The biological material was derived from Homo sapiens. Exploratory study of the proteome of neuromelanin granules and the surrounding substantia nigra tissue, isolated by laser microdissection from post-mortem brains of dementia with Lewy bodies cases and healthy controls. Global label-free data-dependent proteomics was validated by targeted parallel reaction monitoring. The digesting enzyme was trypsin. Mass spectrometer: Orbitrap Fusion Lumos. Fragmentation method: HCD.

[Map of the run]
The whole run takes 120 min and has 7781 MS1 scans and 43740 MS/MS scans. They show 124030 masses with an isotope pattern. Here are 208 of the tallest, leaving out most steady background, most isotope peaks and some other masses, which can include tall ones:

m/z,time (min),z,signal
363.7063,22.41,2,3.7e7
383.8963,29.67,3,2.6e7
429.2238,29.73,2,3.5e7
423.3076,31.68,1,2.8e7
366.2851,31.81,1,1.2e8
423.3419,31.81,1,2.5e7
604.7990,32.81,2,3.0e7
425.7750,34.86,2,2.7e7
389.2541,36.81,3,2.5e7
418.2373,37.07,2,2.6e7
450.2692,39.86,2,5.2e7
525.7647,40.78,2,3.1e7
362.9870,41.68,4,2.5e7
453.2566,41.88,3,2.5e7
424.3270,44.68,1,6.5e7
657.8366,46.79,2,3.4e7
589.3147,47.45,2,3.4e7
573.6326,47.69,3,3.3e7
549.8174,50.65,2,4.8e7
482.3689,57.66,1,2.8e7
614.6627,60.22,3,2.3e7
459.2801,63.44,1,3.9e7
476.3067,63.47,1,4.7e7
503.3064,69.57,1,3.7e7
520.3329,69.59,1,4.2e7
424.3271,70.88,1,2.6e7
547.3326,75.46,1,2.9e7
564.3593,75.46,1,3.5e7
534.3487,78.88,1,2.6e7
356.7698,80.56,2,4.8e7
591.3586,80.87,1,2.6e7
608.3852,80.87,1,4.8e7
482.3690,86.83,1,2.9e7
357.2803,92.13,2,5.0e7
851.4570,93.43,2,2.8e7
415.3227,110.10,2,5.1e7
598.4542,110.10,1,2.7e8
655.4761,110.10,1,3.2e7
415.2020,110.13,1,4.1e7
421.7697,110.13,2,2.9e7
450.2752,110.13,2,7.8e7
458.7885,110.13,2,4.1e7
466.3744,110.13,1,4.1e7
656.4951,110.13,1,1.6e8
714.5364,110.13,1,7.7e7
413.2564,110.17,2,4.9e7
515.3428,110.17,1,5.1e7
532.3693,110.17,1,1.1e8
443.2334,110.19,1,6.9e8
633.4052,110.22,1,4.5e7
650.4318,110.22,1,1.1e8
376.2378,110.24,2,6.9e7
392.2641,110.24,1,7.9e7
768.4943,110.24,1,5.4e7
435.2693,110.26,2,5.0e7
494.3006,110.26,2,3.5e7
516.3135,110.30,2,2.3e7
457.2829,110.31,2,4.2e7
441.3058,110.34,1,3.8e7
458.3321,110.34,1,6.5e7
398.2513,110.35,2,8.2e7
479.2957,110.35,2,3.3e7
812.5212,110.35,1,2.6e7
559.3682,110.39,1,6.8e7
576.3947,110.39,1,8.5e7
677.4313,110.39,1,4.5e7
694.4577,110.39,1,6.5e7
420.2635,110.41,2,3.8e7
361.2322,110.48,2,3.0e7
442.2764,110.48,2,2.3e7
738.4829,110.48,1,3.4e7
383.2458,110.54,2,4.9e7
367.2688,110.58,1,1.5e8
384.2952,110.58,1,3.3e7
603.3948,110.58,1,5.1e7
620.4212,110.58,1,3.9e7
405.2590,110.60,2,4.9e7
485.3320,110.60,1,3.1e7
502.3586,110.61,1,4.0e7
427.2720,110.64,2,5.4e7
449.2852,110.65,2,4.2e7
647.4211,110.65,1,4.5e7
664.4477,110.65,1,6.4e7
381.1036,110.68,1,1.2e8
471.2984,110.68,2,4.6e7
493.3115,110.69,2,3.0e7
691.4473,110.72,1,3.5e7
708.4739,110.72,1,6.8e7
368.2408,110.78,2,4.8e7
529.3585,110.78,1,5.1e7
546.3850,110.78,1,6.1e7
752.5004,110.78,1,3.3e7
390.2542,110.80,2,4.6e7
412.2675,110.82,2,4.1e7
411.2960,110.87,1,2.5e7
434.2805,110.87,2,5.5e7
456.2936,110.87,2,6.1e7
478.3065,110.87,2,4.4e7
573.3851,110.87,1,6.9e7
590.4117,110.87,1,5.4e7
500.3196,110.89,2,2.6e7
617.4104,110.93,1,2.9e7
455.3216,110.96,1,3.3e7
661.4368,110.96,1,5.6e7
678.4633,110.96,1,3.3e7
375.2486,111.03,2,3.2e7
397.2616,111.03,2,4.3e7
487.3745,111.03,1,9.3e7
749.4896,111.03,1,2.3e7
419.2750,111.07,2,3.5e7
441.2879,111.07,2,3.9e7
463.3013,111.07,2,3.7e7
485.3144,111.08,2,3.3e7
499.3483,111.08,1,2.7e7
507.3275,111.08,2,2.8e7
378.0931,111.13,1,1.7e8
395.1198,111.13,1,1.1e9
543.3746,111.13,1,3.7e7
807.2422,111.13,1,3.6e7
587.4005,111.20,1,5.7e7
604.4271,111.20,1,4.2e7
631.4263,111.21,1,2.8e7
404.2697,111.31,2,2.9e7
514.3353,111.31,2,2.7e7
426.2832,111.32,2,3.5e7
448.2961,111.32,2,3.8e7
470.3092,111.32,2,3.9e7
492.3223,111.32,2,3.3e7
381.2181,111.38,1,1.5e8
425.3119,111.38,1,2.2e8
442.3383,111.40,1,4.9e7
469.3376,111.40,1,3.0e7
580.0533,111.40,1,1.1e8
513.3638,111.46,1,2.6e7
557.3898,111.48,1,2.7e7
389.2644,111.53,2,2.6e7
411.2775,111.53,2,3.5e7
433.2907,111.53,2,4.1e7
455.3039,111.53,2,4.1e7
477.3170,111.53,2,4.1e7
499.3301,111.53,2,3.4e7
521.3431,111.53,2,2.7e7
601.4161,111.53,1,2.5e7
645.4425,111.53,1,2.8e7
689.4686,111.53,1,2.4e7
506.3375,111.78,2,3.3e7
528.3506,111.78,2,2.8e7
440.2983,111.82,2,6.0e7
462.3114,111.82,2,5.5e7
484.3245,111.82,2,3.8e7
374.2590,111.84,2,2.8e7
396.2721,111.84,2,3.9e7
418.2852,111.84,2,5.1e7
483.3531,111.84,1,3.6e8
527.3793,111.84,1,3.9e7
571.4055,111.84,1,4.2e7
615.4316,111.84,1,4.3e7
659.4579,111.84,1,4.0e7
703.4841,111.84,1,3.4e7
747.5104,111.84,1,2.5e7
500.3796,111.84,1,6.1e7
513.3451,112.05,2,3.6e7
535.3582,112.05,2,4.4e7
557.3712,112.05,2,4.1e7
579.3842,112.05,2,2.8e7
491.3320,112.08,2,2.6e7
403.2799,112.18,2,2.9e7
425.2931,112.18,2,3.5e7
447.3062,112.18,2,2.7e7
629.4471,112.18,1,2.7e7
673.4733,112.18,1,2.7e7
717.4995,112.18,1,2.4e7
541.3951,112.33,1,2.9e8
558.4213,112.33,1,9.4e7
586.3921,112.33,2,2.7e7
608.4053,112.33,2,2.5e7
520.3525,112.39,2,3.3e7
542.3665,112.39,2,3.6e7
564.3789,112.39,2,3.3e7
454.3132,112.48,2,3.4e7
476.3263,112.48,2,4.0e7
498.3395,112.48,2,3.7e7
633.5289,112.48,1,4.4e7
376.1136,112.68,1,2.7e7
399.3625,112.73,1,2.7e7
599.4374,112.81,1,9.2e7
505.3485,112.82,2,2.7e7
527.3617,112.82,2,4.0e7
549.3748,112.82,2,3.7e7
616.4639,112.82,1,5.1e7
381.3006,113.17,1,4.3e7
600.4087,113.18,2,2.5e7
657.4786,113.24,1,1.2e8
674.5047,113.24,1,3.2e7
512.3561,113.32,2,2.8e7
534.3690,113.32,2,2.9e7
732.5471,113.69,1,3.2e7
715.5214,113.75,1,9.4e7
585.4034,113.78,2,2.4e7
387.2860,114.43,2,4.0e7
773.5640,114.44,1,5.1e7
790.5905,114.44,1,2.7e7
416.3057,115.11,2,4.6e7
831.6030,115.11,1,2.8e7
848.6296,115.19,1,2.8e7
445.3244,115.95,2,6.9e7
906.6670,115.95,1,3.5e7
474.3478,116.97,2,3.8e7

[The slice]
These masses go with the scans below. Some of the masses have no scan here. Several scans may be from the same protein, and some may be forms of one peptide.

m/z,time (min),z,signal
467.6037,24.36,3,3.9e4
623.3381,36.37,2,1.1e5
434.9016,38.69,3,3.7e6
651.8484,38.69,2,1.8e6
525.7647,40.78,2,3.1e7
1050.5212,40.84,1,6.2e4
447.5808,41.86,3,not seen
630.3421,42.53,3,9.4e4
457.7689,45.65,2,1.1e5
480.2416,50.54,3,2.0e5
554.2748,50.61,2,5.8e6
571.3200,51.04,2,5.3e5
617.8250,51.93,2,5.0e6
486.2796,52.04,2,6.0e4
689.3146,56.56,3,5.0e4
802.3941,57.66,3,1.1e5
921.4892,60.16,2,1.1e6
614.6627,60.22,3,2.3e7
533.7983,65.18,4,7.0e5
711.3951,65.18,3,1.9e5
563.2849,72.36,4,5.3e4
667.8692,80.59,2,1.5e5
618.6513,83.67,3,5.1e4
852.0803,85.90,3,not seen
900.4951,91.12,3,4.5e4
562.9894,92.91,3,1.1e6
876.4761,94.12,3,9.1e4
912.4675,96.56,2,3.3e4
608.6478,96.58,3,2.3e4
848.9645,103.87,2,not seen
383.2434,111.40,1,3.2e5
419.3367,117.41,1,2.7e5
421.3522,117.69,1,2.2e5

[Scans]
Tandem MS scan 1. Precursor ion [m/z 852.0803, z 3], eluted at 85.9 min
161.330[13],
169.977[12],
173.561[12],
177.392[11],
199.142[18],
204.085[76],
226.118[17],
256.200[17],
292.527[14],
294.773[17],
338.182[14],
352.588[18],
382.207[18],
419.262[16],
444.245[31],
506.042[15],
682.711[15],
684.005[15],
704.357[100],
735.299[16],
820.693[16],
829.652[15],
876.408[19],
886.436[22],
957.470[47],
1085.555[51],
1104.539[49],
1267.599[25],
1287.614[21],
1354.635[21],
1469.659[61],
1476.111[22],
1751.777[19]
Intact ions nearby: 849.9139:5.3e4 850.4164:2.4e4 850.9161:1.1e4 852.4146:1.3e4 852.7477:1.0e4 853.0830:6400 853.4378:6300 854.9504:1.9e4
Top hit: no peptide assigned

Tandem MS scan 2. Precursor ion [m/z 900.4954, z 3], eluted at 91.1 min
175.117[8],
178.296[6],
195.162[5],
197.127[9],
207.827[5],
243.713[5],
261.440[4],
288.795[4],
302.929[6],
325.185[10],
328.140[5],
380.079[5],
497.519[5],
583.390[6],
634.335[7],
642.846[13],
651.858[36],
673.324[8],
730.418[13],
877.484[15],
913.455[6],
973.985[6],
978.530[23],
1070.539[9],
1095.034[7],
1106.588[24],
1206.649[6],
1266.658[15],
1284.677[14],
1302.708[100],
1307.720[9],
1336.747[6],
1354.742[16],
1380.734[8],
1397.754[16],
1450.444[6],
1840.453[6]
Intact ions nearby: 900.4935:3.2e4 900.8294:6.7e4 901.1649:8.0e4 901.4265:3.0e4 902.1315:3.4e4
Top hit: KLLEGEENR(cit)ITIPVQTFSNLQIR - tentative, 40%
From: Glial fibrillary acidic protein (GFAP, P14136), if the peptide is right
Peak annotations: {"1302.71": "y11", "651.86": "y11^2", "1106.59": "y9", "978.53": "y8", "1397.75": "b12", "877.48": "y7", "1266.66": "b11-18", "1284.68": "b11", "730.42": "y6", "325.19": "int PVQ", "197.13": "int PV", "1070.54": "b9", "175.12": "y1", "1380.73": "b12-17", "913.46": "b8"}

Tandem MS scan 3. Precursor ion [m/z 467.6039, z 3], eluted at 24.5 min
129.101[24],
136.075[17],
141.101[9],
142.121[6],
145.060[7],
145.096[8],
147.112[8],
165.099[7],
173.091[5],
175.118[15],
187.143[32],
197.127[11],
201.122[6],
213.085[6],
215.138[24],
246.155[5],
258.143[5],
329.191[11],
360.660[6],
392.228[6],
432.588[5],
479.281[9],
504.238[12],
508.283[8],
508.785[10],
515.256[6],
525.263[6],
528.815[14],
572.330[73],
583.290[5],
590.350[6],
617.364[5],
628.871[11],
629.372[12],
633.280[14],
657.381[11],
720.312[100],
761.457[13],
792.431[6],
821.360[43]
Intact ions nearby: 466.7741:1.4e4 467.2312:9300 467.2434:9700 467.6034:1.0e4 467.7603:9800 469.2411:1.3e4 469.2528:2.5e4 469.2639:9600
Top hit: SGLSVSSLRPNRK - firm, 99%
From: Isoform 2 of Elongation factor 1-delta (EEF1D, P29692-2)
Peak annotations: {"572.33": "y10^2", "129.10": "y1-18", "528.82": "y9^2", "629.37": "y11^2 M+1", "657.38": "y12^2", "628.87": "y11^2", "479.28": "y8^2", "147.11": "y1", "145.06": "b2", "258.14": "b3"}

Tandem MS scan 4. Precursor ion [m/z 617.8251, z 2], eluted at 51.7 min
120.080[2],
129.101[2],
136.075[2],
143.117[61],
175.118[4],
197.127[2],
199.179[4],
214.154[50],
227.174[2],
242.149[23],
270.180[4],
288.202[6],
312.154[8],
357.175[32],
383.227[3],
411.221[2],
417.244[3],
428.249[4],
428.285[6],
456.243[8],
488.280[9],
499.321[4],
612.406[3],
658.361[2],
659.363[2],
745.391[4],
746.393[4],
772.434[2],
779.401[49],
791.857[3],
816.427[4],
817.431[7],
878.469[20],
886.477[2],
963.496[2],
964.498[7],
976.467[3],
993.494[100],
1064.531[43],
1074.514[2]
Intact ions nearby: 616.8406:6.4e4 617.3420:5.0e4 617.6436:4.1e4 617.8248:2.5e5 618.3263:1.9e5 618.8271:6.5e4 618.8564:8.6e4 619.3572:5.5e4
Top hit: (cam)-LADVYQAELR - fair, 80%
From: Glial fibrillary acidic protein (GFAP, P14136), if the peptide is right
Peak annotations: {"993.49": "y8", "143.12": "a1", "214.15": "a2", "779.40": "y6", "1064.53": "y9", "357.18": "b3", "242.15": "b2", "878.47": "y7", "488.28": "y4", "456.24": "b4", "288.20": "y2", "428.25": "a4", "175.12": "y1", "417.24": "y3", "976.47": "y8-17", "136.08": "imm. Y"}

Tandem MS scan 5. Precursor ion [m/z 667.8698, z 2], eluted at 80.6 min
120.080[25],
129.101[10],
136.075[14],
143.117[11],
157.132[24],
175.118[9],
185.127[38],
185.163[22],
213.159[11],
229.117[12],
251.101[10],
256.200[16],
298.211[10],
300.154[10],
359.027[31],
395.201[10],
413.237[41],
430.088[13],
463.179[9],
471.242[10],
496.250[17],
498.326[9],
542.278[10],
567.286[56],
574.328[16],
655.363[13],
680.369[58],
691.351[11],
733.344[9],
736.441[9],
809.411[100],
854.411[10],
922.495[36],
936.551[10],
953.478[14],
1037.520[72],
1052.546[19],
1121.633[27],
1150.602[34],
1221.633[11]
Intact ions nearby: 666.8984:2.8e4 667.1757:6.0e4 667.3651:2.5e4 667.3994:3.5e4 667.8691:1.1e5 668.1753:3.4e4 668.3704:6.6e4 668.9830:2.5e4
Top hit: unassigned

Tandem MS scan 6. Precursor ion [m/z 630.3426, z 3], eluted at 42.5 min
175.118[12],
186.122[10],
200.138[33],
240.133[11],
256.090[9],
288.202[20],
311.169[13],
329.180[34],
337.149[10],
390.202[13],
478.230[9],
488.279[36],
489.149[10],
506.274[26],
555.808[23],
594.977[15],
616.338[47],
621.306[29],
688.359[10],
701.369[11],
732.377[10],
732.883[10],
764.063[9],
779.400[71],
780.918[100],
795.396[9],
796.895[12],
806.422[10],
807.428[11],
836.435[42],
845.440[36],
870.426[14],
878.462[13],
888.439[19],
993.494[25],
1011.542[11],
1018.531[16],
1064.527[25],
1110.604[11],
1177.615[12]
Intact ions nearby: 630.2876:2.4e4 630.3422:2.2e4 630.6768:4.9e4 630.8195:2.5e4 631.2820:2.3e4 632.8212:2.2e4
Top hit: AKEPTK(cam)LADVYQAELR - fair, 70%
From: Glial fibrillary acidic protein (GFAP, P14136), if the peptide is right
Peak annotations: {"780.92": "y13^2", "779.40": "y6", "616.34": "y5", "836.44": "y14-18^2", "488.28": "y4", "845.44": "y14^2", "329.18": "b3", "200.14": "b2", "506.27": "b9^2", "1064.53": "y9", "993.49": "y8", "555.81": "b10^2", "288.20": "y2", "878.46": "y7", "390.20": "y6^2", "311.17": "b3-18", "175.12": "y1", "1177.62": "y10", "1011.54": "b9", "701.37": "b12^2", "1110.60": "b10"}

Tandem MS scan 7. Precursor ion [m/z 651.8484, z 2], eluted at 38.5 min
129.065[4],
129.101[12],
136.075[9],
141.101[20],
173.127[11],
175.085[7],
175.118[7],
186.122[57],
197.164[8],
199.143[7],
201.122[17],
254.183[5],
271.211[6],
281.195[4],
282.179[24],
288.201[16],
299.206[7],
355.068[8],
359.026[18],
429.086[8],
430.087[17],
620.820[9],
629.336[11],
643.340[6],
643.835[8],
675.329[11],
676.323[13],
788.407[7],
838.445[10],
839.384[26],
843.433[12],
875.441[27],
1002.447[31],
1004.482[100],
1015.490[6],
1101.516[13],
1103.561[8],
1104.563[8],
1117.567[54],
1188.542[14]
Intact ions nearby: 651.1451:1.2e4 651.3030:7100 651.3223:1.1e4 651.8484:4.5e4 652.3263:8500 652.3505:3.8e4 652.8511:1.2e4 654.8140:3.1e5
Top hit: (cam)-KIESLEEEIR - fair, 70%; else K(cam)IESLEEEIR - speculative, 20%
The peaks do not settle the modification site.
From: Glial fibrillary acidic protein (GFAP, P14136)
Peak annotations under the best match: {"1004.48": "y8", "186.12": "b1", "1117.57": "y9", "875.44": "y7", "282.18": "b2-17", "201.12": "int SL", "288.20": "y2", "173.13": "int SL-28", "675.33": "y5", "299.21": "b2", "788.41": "y6", "175.12": "y1", "271.21": "a2", "1015.49": "b8", "281.20": "b2-18"}

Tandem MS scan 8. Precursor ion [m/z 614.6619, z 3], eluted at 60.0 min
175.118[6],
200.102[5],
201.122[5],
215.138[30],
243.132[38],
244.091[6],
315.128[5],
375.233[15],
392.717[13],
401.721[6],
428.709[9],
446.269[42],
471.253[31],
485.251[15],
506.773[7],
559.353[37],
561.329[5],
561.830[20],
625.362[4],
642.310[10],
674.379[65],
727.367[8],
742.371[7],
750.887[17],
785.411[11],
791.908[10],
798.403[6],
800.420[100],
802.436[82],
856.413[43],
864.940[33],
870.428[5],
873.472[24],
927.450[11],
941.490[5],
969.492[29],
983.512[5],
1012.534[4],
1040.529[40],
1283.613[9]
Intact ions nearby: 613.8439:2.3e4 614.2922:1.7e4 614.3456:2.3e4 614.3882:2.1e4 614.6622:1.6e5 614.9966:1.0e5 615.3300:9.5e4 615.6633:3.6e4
Top hit: LEVERDNLAQDLATVR - firm, 99%
From: Glial fibrillary acidic protein (GFAP, P14136)
Peak annotations: {"800.42": "y14^2", "802.44": "y7", "674.38": "y6", "856.41": "b7", "446.27": "y4", "1040.53": "b9", "243.13": "b2", "559.35": "y5", "864.94": "y15^2", "215.14": "a2", "969.49": "b8", "873.47": "y8", "750.89": "y13^2", "485.25": "b8^2", "375.23": "y3", "392.72": "y7-18^2", "785.41": "y7-17", "642.31": "b11^2", "791.91": "y14-17^2", "428.71": "b7^2", "1283.61": "b11", "742.37": "b6", "401.72": "y7^2", "244.09": "int QD", "175.12": "y1", "200.10": "int AQ", "315.13": "int AQD", "201.12": "int TV", "1012.53": "a9"}

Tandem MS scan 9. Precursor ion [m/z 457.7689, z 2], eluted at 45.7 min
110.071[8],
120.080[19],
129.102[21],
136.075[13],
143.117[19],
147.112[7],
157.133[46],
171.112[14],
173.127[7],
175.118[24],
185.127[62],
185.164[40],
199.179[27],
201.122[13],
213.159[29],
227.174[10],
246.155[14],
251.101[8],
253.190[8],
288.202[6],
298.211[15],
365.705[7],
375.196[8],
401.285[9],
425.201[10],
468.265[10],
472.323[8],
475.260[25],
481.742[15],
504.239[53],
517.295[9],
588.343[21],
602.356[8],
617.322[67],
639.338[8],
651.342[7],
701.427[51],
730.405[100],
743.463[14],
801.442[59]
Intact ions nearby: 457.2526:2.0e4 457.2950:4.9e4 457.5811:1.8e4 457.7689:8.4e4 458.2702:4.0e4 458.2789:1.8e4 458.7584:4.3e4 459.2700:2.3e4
Top hit: IALLEEAR - firm, 98%
From: Ezrin (EZR, P15311) (or a close relative)
Peak annotations: {"730.41": "y6", "617.32": "y5", "185.13": "b2", "801.44": "y7", "504.24": "y4", "157.13": "a2", "199.18": "int LL-28", "175.12": "y1", "298.21": "b3", "246.16": "y2", "227.17": "int LL", "375.20": "y3", "365.71": "y6^2"}

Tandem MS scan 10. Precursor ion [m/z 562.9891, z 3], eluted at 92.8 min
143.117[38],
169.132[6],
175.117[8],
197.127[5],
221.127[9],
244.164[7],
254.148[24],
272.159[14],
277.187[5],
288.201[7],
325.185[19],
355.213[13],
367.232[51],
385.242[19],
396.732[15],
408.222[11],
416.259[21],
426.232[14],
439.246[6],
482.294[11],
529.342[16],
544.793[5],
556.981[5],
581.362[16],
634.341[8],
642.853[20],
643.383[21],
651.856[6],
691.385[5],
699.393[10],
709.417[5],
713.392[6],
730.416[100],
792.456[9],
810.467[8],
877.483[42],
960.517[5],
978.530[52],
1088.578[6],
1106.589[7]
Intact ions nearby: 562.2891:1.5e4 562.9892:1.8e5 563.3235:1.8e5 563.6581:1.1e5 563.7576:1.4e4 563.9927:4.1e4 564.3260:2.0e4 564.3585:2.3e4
Top hit: (cam)-ITIPVQTFSNLQIR - fair, 70%
From: Glial fibrillary acidic protein (GFAP, P14136), if the peptide is right
Peak annotations: {"730.42": "y6", "978.53": "y8", "367.23": "b3-18", "877.48": "y7", "143.12": "a1", "254.15": "b2-18", "416.26": "y3", "643.38": "y5", "642.85": "y11-18^2", "325.19": "int PVQ", "385.24": "b3", "529.34": "y4", "581.36": "b5", "272.16": "b2", "426.23": "int PVQT", "482.29": "b4", "699.39": "y12-18^2", "792.46": "b7-18", "810.47": "b7", "175.12": "y1", "288.20": "y2", "1106.59": "y9", "244.16": "a2", "1088.58": "y9-18", "713.39": "y6-17", "169.13": "int PV-28", "439.25": "y7^2", "651.86": "y11^2", "960.52": "y8-18", "709.42": "b6", "197.13": "int PV", "556.98": "precursor-18^3", "544.79": "y9-18^2"}

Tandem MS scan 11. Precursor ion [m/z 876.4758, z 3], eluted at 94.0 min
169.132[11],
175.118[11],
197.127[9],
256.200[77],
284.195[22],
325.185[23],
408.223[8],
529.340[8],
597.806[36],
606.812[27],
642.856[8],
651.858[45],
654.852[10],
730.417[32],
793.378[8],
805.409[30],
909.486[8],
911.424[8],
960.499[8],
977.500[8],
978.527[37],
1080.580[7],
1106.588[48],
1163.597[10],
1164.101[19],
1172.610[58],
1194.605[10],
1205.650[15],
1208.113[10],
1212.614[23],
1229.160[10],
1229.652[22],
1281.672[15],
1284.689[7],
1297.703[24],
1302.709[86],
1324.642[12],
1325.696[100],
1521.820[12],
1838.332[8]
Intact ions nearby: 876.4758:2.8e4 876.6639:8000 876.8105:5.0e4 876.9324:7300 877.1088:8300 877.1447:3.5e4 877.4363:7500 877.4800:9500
Top hit: (cam)-LLEGEENRITIPVQTFSNLQIR - speculative, 30%
From: Glial fibrillary acidic protein (GFAP, P14136), if the peptide is right
Peak annotations: {"1325.70": "b11", "1302.71": "y11", "256.20": "a2", "1172.61": "y20^2", "1106.59": "y9", "651.86": "y11^2", "978.53": "y8", "597.81": "b10-18^2", "730.42": "y6", "606.81": "b10^2", "1297.70": "a11", "325.19": "int PVQ", "1212.61": "b10", "284.20": "b2", "1229.65": "y21^2 M+1", "1164.10": "y20-17^2", "1205.65": "y10", "1521.82": "b13", "175.12": "y1", "169.13": "int PV-28", "1163.60": "y20-18^2", "1194.61": "b10-18", "1229.16": "y21^2", "197.13": "int PV", "529.34": "y4", "642.86": "y11-18^2", "1284.69": "y11-18"}

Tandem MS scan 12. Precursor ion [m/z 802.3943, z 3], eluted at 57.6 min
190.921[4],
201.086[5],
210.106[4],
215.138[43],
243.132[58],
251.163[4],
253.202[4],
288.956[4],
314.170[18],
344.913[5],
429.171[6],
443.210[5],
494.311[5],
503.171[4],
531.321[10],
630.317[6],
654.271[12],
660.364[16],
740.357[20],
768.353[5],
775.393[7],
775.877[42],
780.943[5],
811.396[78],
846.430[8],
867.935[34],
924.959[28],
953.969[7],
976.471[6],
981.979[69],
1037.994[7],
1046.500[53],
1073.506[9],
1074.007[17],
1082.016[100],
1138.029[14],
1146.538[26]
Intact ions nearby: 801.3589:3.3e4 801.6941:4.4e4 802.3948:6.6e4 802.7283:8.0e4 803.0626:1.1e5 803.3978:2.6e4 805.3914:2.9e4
Top hit: LEAENNLAAYRQE(cam)ADEATLAR - fair, 70%
From: Glial fibrillary acidic protein (GFAP, P14136), if the peptide is right
Peak annotations: {"1082.02": "y19^2", "811.40": "y14^2", "981.98": "y17^2", "243.13": "b2", "1046.50": "y18^2", "215.14": "a2", "775.88": "y13^2", "867.94": "y15^2", "924.96": "y16^2", "1146.54": "y20^2", "740.36": "y12^2", "314.17": "b3", "1074.01": "y19-17^2 M+1", "660.36": "y6", "1138.03": "y20-17^2", "654.27": "b6-17", "531.32": "y5", "1073.51": "y19-17^2", "846.43": "y8", "1037.99": "y18-17^2", "775.39": "y7", "429.17": "int AENN", "201.09": "int EA", "443.21": "b4"}

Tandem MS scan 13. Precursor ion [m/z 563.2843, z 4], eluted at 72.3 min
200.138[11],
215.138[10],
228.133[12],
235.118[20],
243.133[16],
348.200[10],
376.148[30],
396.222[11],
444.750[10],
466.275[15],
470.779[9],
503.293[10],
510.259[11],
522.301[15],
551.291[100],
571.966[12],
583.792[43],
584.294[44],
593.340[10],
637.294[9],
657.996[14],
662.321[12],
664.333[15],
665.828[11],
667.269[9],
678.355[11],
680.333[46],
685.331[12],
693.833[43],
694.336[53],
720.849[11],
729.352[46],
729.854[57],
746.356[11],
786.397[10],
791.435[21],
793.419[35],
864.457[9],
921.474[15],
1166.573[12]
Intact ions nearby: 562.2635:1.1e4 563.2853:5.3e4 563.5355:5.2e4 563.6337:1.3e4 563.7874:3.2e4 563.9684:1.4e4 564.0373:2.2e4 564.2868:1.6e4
Top hit: unidentified

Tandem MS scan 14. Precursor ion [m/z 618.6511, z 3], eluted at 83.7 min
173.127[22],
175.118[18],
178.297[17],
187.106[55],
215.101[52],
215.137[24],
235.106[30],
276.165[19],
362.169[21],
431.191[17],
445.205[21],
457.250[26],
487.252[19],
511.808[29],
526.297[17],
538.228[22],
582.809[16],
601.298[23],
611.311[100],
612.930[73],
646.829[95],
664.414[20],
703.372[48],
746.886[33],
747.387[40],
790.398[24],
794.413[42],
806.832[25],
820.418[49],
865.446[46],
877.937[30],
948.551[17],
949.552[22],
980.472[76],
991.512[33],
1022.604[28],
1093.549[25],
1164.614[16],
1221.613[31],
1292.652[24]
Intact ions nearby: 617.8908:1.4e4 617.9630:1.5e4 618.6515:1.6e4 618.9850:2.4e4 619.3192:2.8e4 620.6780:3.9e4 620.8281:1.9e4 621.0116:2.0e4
Top hit: VDFSLAGALNAGFK(cm)ETR - fair, 65%
From: Glial fibrillary acidic protein (GFAP, P14136), if the peptide is right
Peak annotations: {"611.31": "y11^2", "646.83": "y12^2", "980.47": "y8", "187.11": "a2", "215.10": "b2", "820.42": "y15^2", "703.37": "y13^2", "747.39": "y14^2 M+1", "746.89": "y14^2", "1221.61": "y11", "877.94": "y16^2", "235.11": "int FS", "1093.55": "y9", "1292.65": "y12", "362.17": "b3", "276.17": "y2", "175.12": "y1", "431.19": "b4-18"}

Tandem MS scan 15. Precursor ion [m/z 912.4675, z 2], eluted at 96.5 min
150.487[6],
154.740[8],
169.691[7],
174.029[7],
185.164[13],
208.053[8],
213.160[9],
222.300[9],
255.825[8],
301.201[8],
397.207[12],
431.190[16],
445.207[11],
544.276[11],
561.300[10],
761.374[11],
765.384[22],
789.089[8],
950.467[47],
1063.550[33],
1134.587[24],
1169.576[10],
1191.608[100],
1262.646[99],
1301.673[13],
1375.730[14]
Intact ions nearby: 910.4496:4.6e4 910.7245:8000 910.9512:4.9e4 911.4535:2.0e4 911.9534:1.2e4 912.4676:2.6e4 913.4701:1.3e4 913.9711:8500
Top hit: VDFSLAGALNAGFK(fo)ETR - good, 90%
From: Glial fibrillary acidic protein (GFAP, P14136)
Peak annotations: {"1191.61": "y11", "1262.65": "y12", "950.47": "y8", "1063.55": "y9", "1134.59": "y10", "765.38": "y6", "431.19": "b4-18", "1375.73": "y13", "761.37": "b8", "544.28": "b5-18", "561.30": "y4"}

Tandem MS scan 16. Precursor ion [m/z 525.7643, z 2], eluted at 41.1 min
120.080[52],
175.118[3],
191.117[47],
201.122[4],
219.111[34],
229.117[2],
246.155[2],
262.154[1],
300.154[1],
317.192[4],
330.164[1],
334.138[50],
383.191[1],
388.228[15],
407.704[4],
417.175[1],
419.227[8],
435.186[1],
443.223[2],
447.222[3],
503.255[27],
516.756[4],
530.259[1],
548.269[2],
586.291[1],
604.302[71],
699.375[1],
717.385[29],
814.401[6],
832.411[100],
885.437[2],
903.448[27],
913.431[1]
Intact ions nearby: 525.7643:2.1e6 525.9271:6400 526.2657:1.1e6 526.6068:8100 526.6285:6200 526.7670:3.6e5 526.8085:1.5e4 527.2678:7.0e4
Top hit: FADLTDAAAR - firm, 99%
From: Glial fibrillary acidic protein (GFAP, P14136)
Peak annotations: {"832.41": "y8", "604.30": "y6", "120.08": "imm. F", "334.14": "b3", "191.12": "a2", "219.11": "b2", "717.39": "y7", "503.26": "y5", "903.45": "y9", "388.23": "y4", "419.23": "a4", "814.40": "y8-18", "516.76": "precursor-18^2", "201.12": "int DL-28", "317.19": "y3", "407.70": "y8-18^2", "447.22": "b4", "175.12": "y1", "885.44": "y9-18", "229.12": "int DL", "246.16": "y2", "548.27": "b5", "443.22": "y9-18^2", "300.15": "int ADL", "530.26": "b5-18", "330.16": "int DLT", "699.38": "y7-18", "586.29": "y6-18"}

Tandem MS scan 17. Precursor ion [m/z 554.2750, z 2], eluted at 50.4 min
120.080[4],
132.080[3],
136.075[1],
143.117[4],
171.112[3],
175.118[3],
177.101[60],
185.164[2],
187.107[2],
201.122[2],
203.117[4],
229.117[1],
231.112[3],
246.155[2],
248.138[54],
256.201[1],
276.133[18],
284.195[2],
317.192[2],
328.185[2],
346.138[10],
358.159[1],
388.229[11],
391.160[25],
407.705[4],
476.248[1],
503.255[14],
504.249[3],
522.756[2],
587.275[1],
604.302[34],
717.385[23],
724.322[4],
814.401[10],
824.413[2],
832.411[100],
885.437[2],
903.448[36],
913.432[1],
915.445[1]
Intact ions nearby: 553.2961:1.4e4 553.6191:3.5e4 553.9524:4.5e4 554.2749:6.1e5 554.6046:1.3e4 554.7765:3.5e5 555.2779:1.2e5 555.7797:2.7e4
Compared with scan 16, the neutral mass is about 57.02 Da heavier. The peaks in common include scan 16's y2, y3, y4, y5, y6, y7, y8 and y9. Moved by the same mass: scan 16's b2 to 276.13, b3 to 391.16.
Top hit: (cam)-FADLTDAAAR - fair, 75%
From: Glial fibrillary acidic protein (GFAP, P14136), if the peptide is right
Peak annotations: {"832.41": "y8", "177.10": "a1", "248.14": "a2", "903.45": "y9", "604.30": "y6", "391.16": "b3", "717.39": "y7", "276.13": "b2", "503.26": "y5", "388.23": "y4", "814.40": "y8-18", "120.08": "imm. F", "407.71": "y8-18^2", "175.12": "y1", "201.12": "int DL-28", "317.19": "y3", "246.16": "y2", "885.44": "y9-18", "229.12": "int DL", "587.28": "b5-18"}

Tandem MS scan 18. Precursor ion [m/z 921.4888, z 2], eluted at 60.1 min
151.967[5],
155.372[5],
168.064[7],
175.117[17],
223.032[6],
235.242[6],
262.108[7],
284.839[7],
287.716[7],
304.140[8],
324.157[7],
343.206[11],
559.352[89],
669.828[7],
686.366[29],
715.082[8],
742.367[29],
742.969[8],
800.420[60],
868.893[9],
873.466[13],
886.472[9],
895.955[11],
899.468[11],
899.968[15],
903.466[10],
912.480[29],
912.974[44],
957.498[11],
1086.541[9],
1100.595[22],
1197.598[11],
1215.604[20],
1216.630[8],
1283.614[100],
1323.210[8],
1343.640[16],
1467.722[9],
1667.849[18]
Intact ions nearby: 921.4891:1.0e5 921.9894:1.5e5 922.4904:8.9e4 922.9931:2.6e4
The same neutral mass as scan 8, in a different charge state and at about the same time. The peaks in common include scan 8's b6, b11, y1, y5, y8 and y14^2.
Top hit: LEVERDNLAQDLATVR - good, 90%
From: Glial fibrillary acidic protein (GFAP, P14136)
Peak annotations: {"1283.61": "b11", "559.35": "y5", "800.42": "y14^2", "912.97": "precursor-17^2", "912.48": "precursor-18^2", "742.37": "b6", "686.37": "y12^2", "1100.60": "y10", "1667.85": "b15", "175.12": "y1", "873.47": "y8", "1467.72": "b13"}

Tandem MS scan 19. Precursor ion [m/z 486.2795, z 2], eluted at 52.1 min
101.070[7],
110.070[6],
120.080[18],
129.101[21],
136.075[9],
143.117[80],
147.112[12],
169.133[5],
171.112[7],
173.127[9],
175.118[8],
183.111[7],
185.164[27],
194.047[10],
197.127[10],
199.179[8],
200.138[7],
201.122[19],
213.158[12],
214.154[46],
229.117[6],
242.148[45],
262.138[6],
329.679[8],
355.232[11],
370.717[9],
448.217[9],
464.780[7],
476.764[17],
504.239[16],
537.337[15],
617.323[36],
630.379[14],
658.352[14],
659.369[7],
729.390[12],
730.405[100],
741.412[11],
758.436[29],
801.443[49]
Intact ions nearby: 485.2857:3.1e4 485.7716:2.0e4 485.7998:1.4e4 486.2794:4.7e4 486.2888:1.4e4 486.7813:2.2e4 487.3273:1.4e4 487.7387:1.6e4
Against scan 9, this peptide measures about 57.02 Da heavier. Recurring here: that scan's y1, y4, y5, y6 and y7. Moved by the same mass: that scan's b2 to 242.15, b3 to 355.23.
Top hit: (cam)-IALLEEAR - good, 90%
From: Ezrin (EZR, P15311) (or a close relative)
Peak annotations: {"730.41": "y6", "143.12": "a1", "801.44": "y7", "214.15": "a2", "242.15": "b2", "617.32": "y5", "504.24": "y4", "355.23": "b3", "175.12": "y1", "171.11": "b1"}

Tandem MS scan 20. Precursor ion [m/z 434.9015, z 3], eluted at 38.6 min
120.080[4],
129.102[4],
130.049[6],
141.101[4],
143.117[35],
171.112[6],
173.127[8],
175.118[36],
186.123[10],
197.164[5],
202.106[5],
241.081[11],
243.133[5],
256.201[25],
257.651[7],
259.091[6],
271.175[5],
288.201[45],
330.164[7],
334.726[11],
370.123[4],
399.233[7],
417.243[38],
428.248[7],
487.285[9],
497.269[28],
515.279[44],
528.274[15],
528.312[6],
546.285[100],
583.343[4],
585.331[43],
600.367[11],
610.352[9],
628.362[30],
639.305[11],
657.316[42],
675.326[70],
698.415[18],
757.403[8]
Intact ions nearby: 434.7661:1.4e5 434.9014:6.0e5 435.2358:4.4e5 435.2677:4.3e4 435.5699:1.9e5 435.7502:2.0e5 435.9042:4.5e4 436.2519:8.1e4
Top hit: (cam)-KIESLEEEIR - good, 85%
From: Glial fibrillary acidic protein (GFAP, P14136)
Peak annotations: {"546.29": "y4", "675.33": "y5", "288.20": "y2", "515.28": "b4", "657.32": "y5-18", "417.24": "y3", "175.12": "y1", "628.36": "b5", "497.27": "b4-18", "528.27": "y4-18", "241.08": "int EE-18", "600.37": "a5", "186.12": "b1", "610.35": "b5-18", "487.29": "a4", "757.40": "b6", "399.23": "y3-18", "428.25": "b3", "330.16": "int IES", "259.09": "int EE", "271.18": "y2-17", "243.13": "int IE", "141.10": "b2-18^2"}

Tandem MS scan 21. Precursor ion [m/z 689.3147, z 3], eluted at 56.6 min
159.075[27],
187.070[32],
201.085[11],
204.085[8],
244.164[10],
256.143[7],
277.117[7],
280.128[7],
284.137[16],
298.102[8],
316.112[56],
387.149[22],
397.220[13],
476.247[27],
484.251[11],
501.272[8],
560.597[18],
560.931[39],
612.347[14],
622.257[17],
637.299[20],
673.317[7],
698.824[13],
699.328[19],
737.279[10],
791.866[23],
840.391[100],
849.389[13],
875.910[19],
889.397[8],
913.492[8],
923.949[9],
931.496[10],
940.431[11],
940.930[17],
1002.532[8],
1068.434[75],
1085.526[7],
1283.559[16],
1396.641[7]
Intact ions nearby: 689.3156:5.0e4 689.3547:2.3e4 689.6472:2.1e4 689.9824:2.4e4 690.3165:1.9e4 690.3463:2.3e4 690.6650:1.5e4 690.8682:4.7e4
Top hit: DAEAPWLSKPAYDSAEC(cam)R - firm, 99%
From: Isoform 2 of Elongation factor 1-delta (EEF1D, P29692-2)
Peak annotations: {"840.39": "y14^2", "1068.43": "y9", "316.11": "b3", "187.07": "b2", "159.08": "a2", "791.87": "y13^2", "387.15": "b4", "875.91": "y15^2", "699.33": "y12^2 M+1", "940.93": "y16^2 M+1", "622.26": "y5", "1283.56": "y11", "284.14": "int PW", "612.35": "int PWLSK", "397.22": "int PWL", "698.82": "y12^2", "201.09": "int AE", "940.43": "y16^2", "484.25": "int PWLS", "737.28": "y6", "298.10": "b3-18", "256.14": "int PW-28", "1396.64": "y12"}

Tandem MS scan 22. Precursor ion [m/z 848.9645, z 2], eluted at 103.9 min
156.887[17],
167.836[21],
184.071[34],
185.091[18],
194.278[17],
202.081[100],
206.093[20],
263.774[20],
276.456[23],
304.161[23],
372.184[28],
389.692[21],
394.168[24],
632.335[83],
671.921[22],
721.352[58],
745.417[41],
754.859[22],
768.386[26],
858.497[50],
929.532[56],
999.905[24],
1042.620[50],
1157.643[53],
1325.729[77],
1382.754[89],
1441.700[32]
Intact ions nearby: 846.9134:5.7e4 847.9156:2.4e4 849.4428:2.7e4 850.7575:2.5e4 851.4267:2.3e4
Top hit: (cam)-SGLGPADLALLGLSAER - fair, 70%
From: Isoform 2 of Elongation factor 1-delta (EEF1D, P29692-2), if the peptide is right
Peak annotations: {"202.08": "b2", "1382.75": "y14", "632.34": "y6", "1325.73": "y13", "929.53": "y9", "1157.64": "y11", "1042.62": "y10", "858.50": "y8", "745.42": "y7", "184.07": "b2-18", "372.18": "b4", "768.39": "b8", "304.16": "y2"}

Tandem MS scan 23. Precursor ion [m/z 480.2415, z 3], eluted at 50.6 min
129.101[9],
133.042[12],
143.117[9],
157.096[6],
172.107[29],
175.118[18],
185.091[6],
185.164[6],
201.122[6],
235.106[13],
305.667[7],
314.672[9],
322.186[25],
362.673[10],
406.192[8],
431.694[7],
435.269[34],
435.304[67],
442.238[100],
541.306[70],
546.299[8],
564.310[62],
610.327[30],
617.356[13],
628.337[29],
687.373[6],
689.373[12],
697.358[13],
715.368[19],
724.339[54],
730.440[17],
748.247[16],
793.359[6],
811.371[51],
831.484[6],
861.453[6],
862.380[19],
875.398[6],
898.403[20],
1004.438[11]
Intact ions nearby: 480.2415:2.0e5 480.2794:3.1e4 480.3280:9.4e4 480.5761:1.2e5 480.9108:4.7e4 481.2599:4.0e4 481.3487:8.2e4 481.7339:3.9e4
Top hit: RGLDVSSC(cam)EIFR - firm, 99%
From: Coronin-2A (CORO2A, Q92828)
Peak annotations: {"442.24": "b4", "541.31": "b5", "564.31": "y4", "724.34": "y5", "811.37": "y6", "435.27": "y3", "610.33": "b6-18", "628.34": "b6", "322.19": "y2", "898.40": "y7", "715.37": "b7", "175.12": "y1", "697.36": "b7-18", "133.04": "imm. C(cam)", "1004.44": "b9", "362.67": "y5^2", "314.67": "b6^2", "406.19": "y6^2", "546.30": "y4-18", "305.67": "b6-18^2", "875.40": "b8", "687.37": "a7", "793.36": "y6-18"}

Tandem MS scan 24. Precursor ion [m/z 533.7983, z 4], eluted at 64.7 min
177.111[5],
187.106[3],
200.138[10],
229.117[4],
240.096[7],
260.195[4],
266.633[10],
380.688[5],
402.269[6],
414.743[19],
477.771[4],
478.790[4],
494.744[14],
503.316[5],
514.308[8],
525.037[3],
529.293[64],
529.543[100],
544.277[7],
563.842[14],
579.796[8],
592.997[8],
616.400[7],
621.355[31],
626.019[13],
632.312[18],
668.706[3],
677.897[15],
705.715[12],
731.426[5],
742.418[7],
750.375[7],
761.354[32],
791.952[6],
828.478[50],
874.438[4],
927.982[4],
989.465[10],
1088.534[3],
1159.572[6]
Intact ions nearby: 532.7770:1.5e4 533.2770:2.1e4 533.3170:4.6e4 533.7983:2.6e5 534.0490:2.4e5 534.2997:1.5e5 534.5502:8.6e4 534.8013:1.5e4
Top hit: QQVH(cam)VELDVAKPDLTAALK - good, 85%
From: Glial fibrillary acidic protein (GFAP, P14136)
Peak annotations: {"529.54": "precursor-17^4", "529.29": "precursor-18^4", "828.48": "y8", "761.35": "b6-17", "621.36": "y12^2", "414.74": "y8^2", "632.31": "b5-17", "677.90": "y13^2", "563.84": "y11^2", "494.74": "b8-18^2", "626.02": "y17^3", "200.14": "int AK", "266.63": "b4-18^2", "989.47": "b8-17", "514.31": "y10^2", "579.80": "b10-18^2", "593.00": "y16^3", "544.28": "b9-18^2", "750.38": "b13-17^2", "742.42": "y14^2", "240.10": "b2-17", "616.40": "y6", "402.27": "y4", "1159.57": "b10-17", "791.95": "y15^2", "380.69": "b6-18^2", "731.43": "y7", "503.32": "y5", "478.79": "y9^2", "229.12": "int VE", "260.20": "y2", "927.98": "b17-18^2", "874.44": "b7-17", "1088.53": "b9-17", "668.71": "y18^3"}

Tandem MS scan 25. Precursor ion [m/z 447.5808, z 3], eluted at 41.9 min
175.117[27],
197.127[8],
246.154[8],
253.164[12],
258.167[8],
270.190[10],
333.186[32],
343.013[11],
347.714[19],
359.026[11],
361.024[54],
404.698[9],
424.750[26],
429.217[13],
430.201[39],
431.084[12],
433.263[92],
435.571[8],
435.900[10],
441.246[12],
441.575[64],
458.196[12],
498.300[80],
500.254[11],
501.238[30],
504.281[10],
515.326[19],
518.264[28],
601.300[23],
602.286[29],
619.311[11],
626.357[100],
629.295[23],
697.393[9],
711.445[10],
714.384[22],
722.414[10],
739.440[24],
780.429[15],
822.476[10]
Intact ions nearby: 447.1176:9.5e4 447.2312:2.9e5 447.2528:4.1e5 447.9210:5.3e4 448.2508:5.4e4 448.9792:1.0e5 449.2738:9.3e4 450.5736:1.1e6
Top hit: LRLDQLTAN(-nh3)SAR - fair, 70%
From: Glial fibrillary acidic protein (GFAP, P14136), if the peptide is right
Peak annotations: {"626.36": "b5", "498.30": "b4", "441.58": "precursor-18^3", "430.20": "y4", "333.19": "y3", "501.24": "y5", "602.29": "y6", "175.12": "y1", "739.44": "b6", "253.16": "b2-17", "711.45": "a6", "722.41": "b6-17", "822.48": "b7-18", "270.19": "b2", "246.15": "y2"}

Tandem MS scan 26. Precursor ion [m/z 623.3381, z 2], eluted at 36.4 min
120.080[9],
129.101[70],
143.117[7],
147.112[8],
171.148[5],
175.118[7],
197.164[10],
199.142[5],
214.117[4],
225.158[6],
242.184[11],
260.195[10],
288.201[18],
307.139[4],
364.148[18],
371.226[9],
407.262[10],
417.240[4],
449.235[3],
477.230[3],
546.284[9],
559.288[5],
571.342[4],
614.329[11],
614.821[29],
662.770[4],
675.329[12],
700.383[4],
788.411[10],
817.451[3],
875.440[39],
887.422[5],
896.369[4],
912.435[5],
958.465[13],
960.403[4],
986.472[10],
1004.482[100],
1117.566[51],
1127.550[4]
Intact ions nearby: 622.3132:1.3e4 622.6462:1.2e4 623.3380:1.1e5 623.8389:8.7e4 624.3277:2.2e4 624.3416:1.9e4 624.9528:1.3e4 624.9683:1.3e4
Against scan 20, this peptide measures about 57.02 Da lighter. The peaks in common include scan 20's y1, y2, y3, y4 and y5. Shifted by that mass: scan 20's b3 to 371.23, b5 to 571.34, b6 to 700.38.
Top hit: KIESLEEEIR - firm, 99%
From: Glial fibrillary acidic protein (GFAP, P14136)
Peak annotations: {"1004.48": "y8", "1117.57": "y9", "875.44": "y7", "614.82": "precursor-17^2", "288.20": "y2", "958.47": "b8", "675.33": "y5", "614.33": "precursor-18^2", "242.18": "b2", "986.47": "y8-18", "788.41": "y6", "546.28": "y4", "371.23": "b3", "175.12": "y1", "225.16": "b2-17", "559.29": "y9^2", "700.38": "b6", "571.34": "b5", "417.24": "y3"}

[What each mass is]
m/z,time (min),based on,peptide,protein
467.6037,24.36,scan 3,SGLSVSSLRPNRK,EEF1D
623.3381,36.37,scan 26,KIESLEEEIR,GFAP
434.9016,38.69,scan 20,(cam)-KIESLEEEIR,GFAP
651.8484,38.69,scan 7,(cam)-KIESLEEEIR (site uncertain),GFAP
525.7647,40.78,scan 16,FADLTDAAAR,GFAP
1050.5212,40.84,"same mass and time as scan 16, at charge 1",FADLTDAAAR,GFAP
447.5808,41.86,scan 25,LRLDQLTAN(-nh3)SAR (uncertain),"GFAP, if the peptide is right"
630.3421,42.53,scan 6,AKEPTK(cam)LADVYQAELR (uncertain),"GFAP, if the peptide is right"
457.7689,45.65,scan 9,IALLEEAR,EZR (or a close relative)
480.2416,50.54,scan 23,RGLDVSSC(cam)EIFR,CORO2A
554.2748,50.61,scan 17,(cam)-FADLTDAAAR (uncertain),"GFAP, if the peptide is right"
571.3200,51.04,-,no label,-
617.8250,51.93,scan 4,(cam)-LADVYQAELR (uncertain),"GFAP, if the peptide is right"
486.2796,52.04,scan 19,(cam)-IALLEEAR,EZR (or a close relative)
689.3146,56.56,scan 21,DAEAPWLSKPAYDSAEC(cam)R,EEF1D
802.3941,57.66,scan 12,LEAENNLAAYRQE(cam)ADEATLAR (uncertain),"GFAP, if the peptide is right"
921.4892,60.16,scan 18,LEVERDNLAQDLATVR,GFAP
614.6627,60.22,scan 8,LEVERDNLAQDLATVR,GFAP
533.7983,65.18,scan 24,QQVH(cam)VELDVAKPDLTAALK,GFAP
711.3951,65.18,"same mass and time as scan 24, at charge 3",QQVH(cam)VELDVAKPDLTAALK,GFAP
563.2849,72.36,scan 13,no label,-
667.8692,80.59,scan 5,no label,-
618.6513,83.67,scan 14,VDFSLAGALNAGFK(cm)ETR (uncertain),"GFAP, if the peptide is right"
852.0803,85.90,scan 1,no label,-
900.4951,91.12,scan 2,KLLEGEENR(cit)ITIPVQTFSNLQIR (only a guess),"GFAP, if the peptide is right"
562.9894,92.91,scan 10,(cam)-ITIPVQTFSNLQIR (uncertain),"GFAP, if the peptide is right"
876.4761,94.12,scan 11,(cam)-LLEGEENRITIPVQTFSNLQIR (only a guess),"GFAP, if the peptide is right"
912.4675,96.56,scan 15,VDFSLAGALNAGFK(fo)ETR,GFAP
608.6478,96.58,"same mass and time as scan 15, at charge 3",VDFSLAGALNAGFK(fo)ETR,GFAP
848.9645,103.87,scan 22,(cam)-SGLGPADLALLGLSAER (uncertain),"EEF1D, if the peptide is right"
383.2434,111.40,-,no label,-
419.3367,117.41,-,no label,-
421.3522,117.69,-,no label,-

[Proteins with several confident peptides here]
- Scans 3 and 21: 2 peptides of Isoform 2 of Elongation factor 1-delta (EEF1D, P29692-2). These scans cover residues 311-328 and 354-366 of its 647 residues. Scan 22 may belong here too.
- Scans 7, 8, 15, 16, 18, 20, 24 and 26: 5 peptides of Glial fibrillary acidic protein (GFAP, P14136). These scans cover residues 50-66, 137-152, 189-198, 218-236 and 261-270 of its 432 residues. Scans 2, 4, 6, 10, 11, 12, 14, 17 and 25 may belong here too.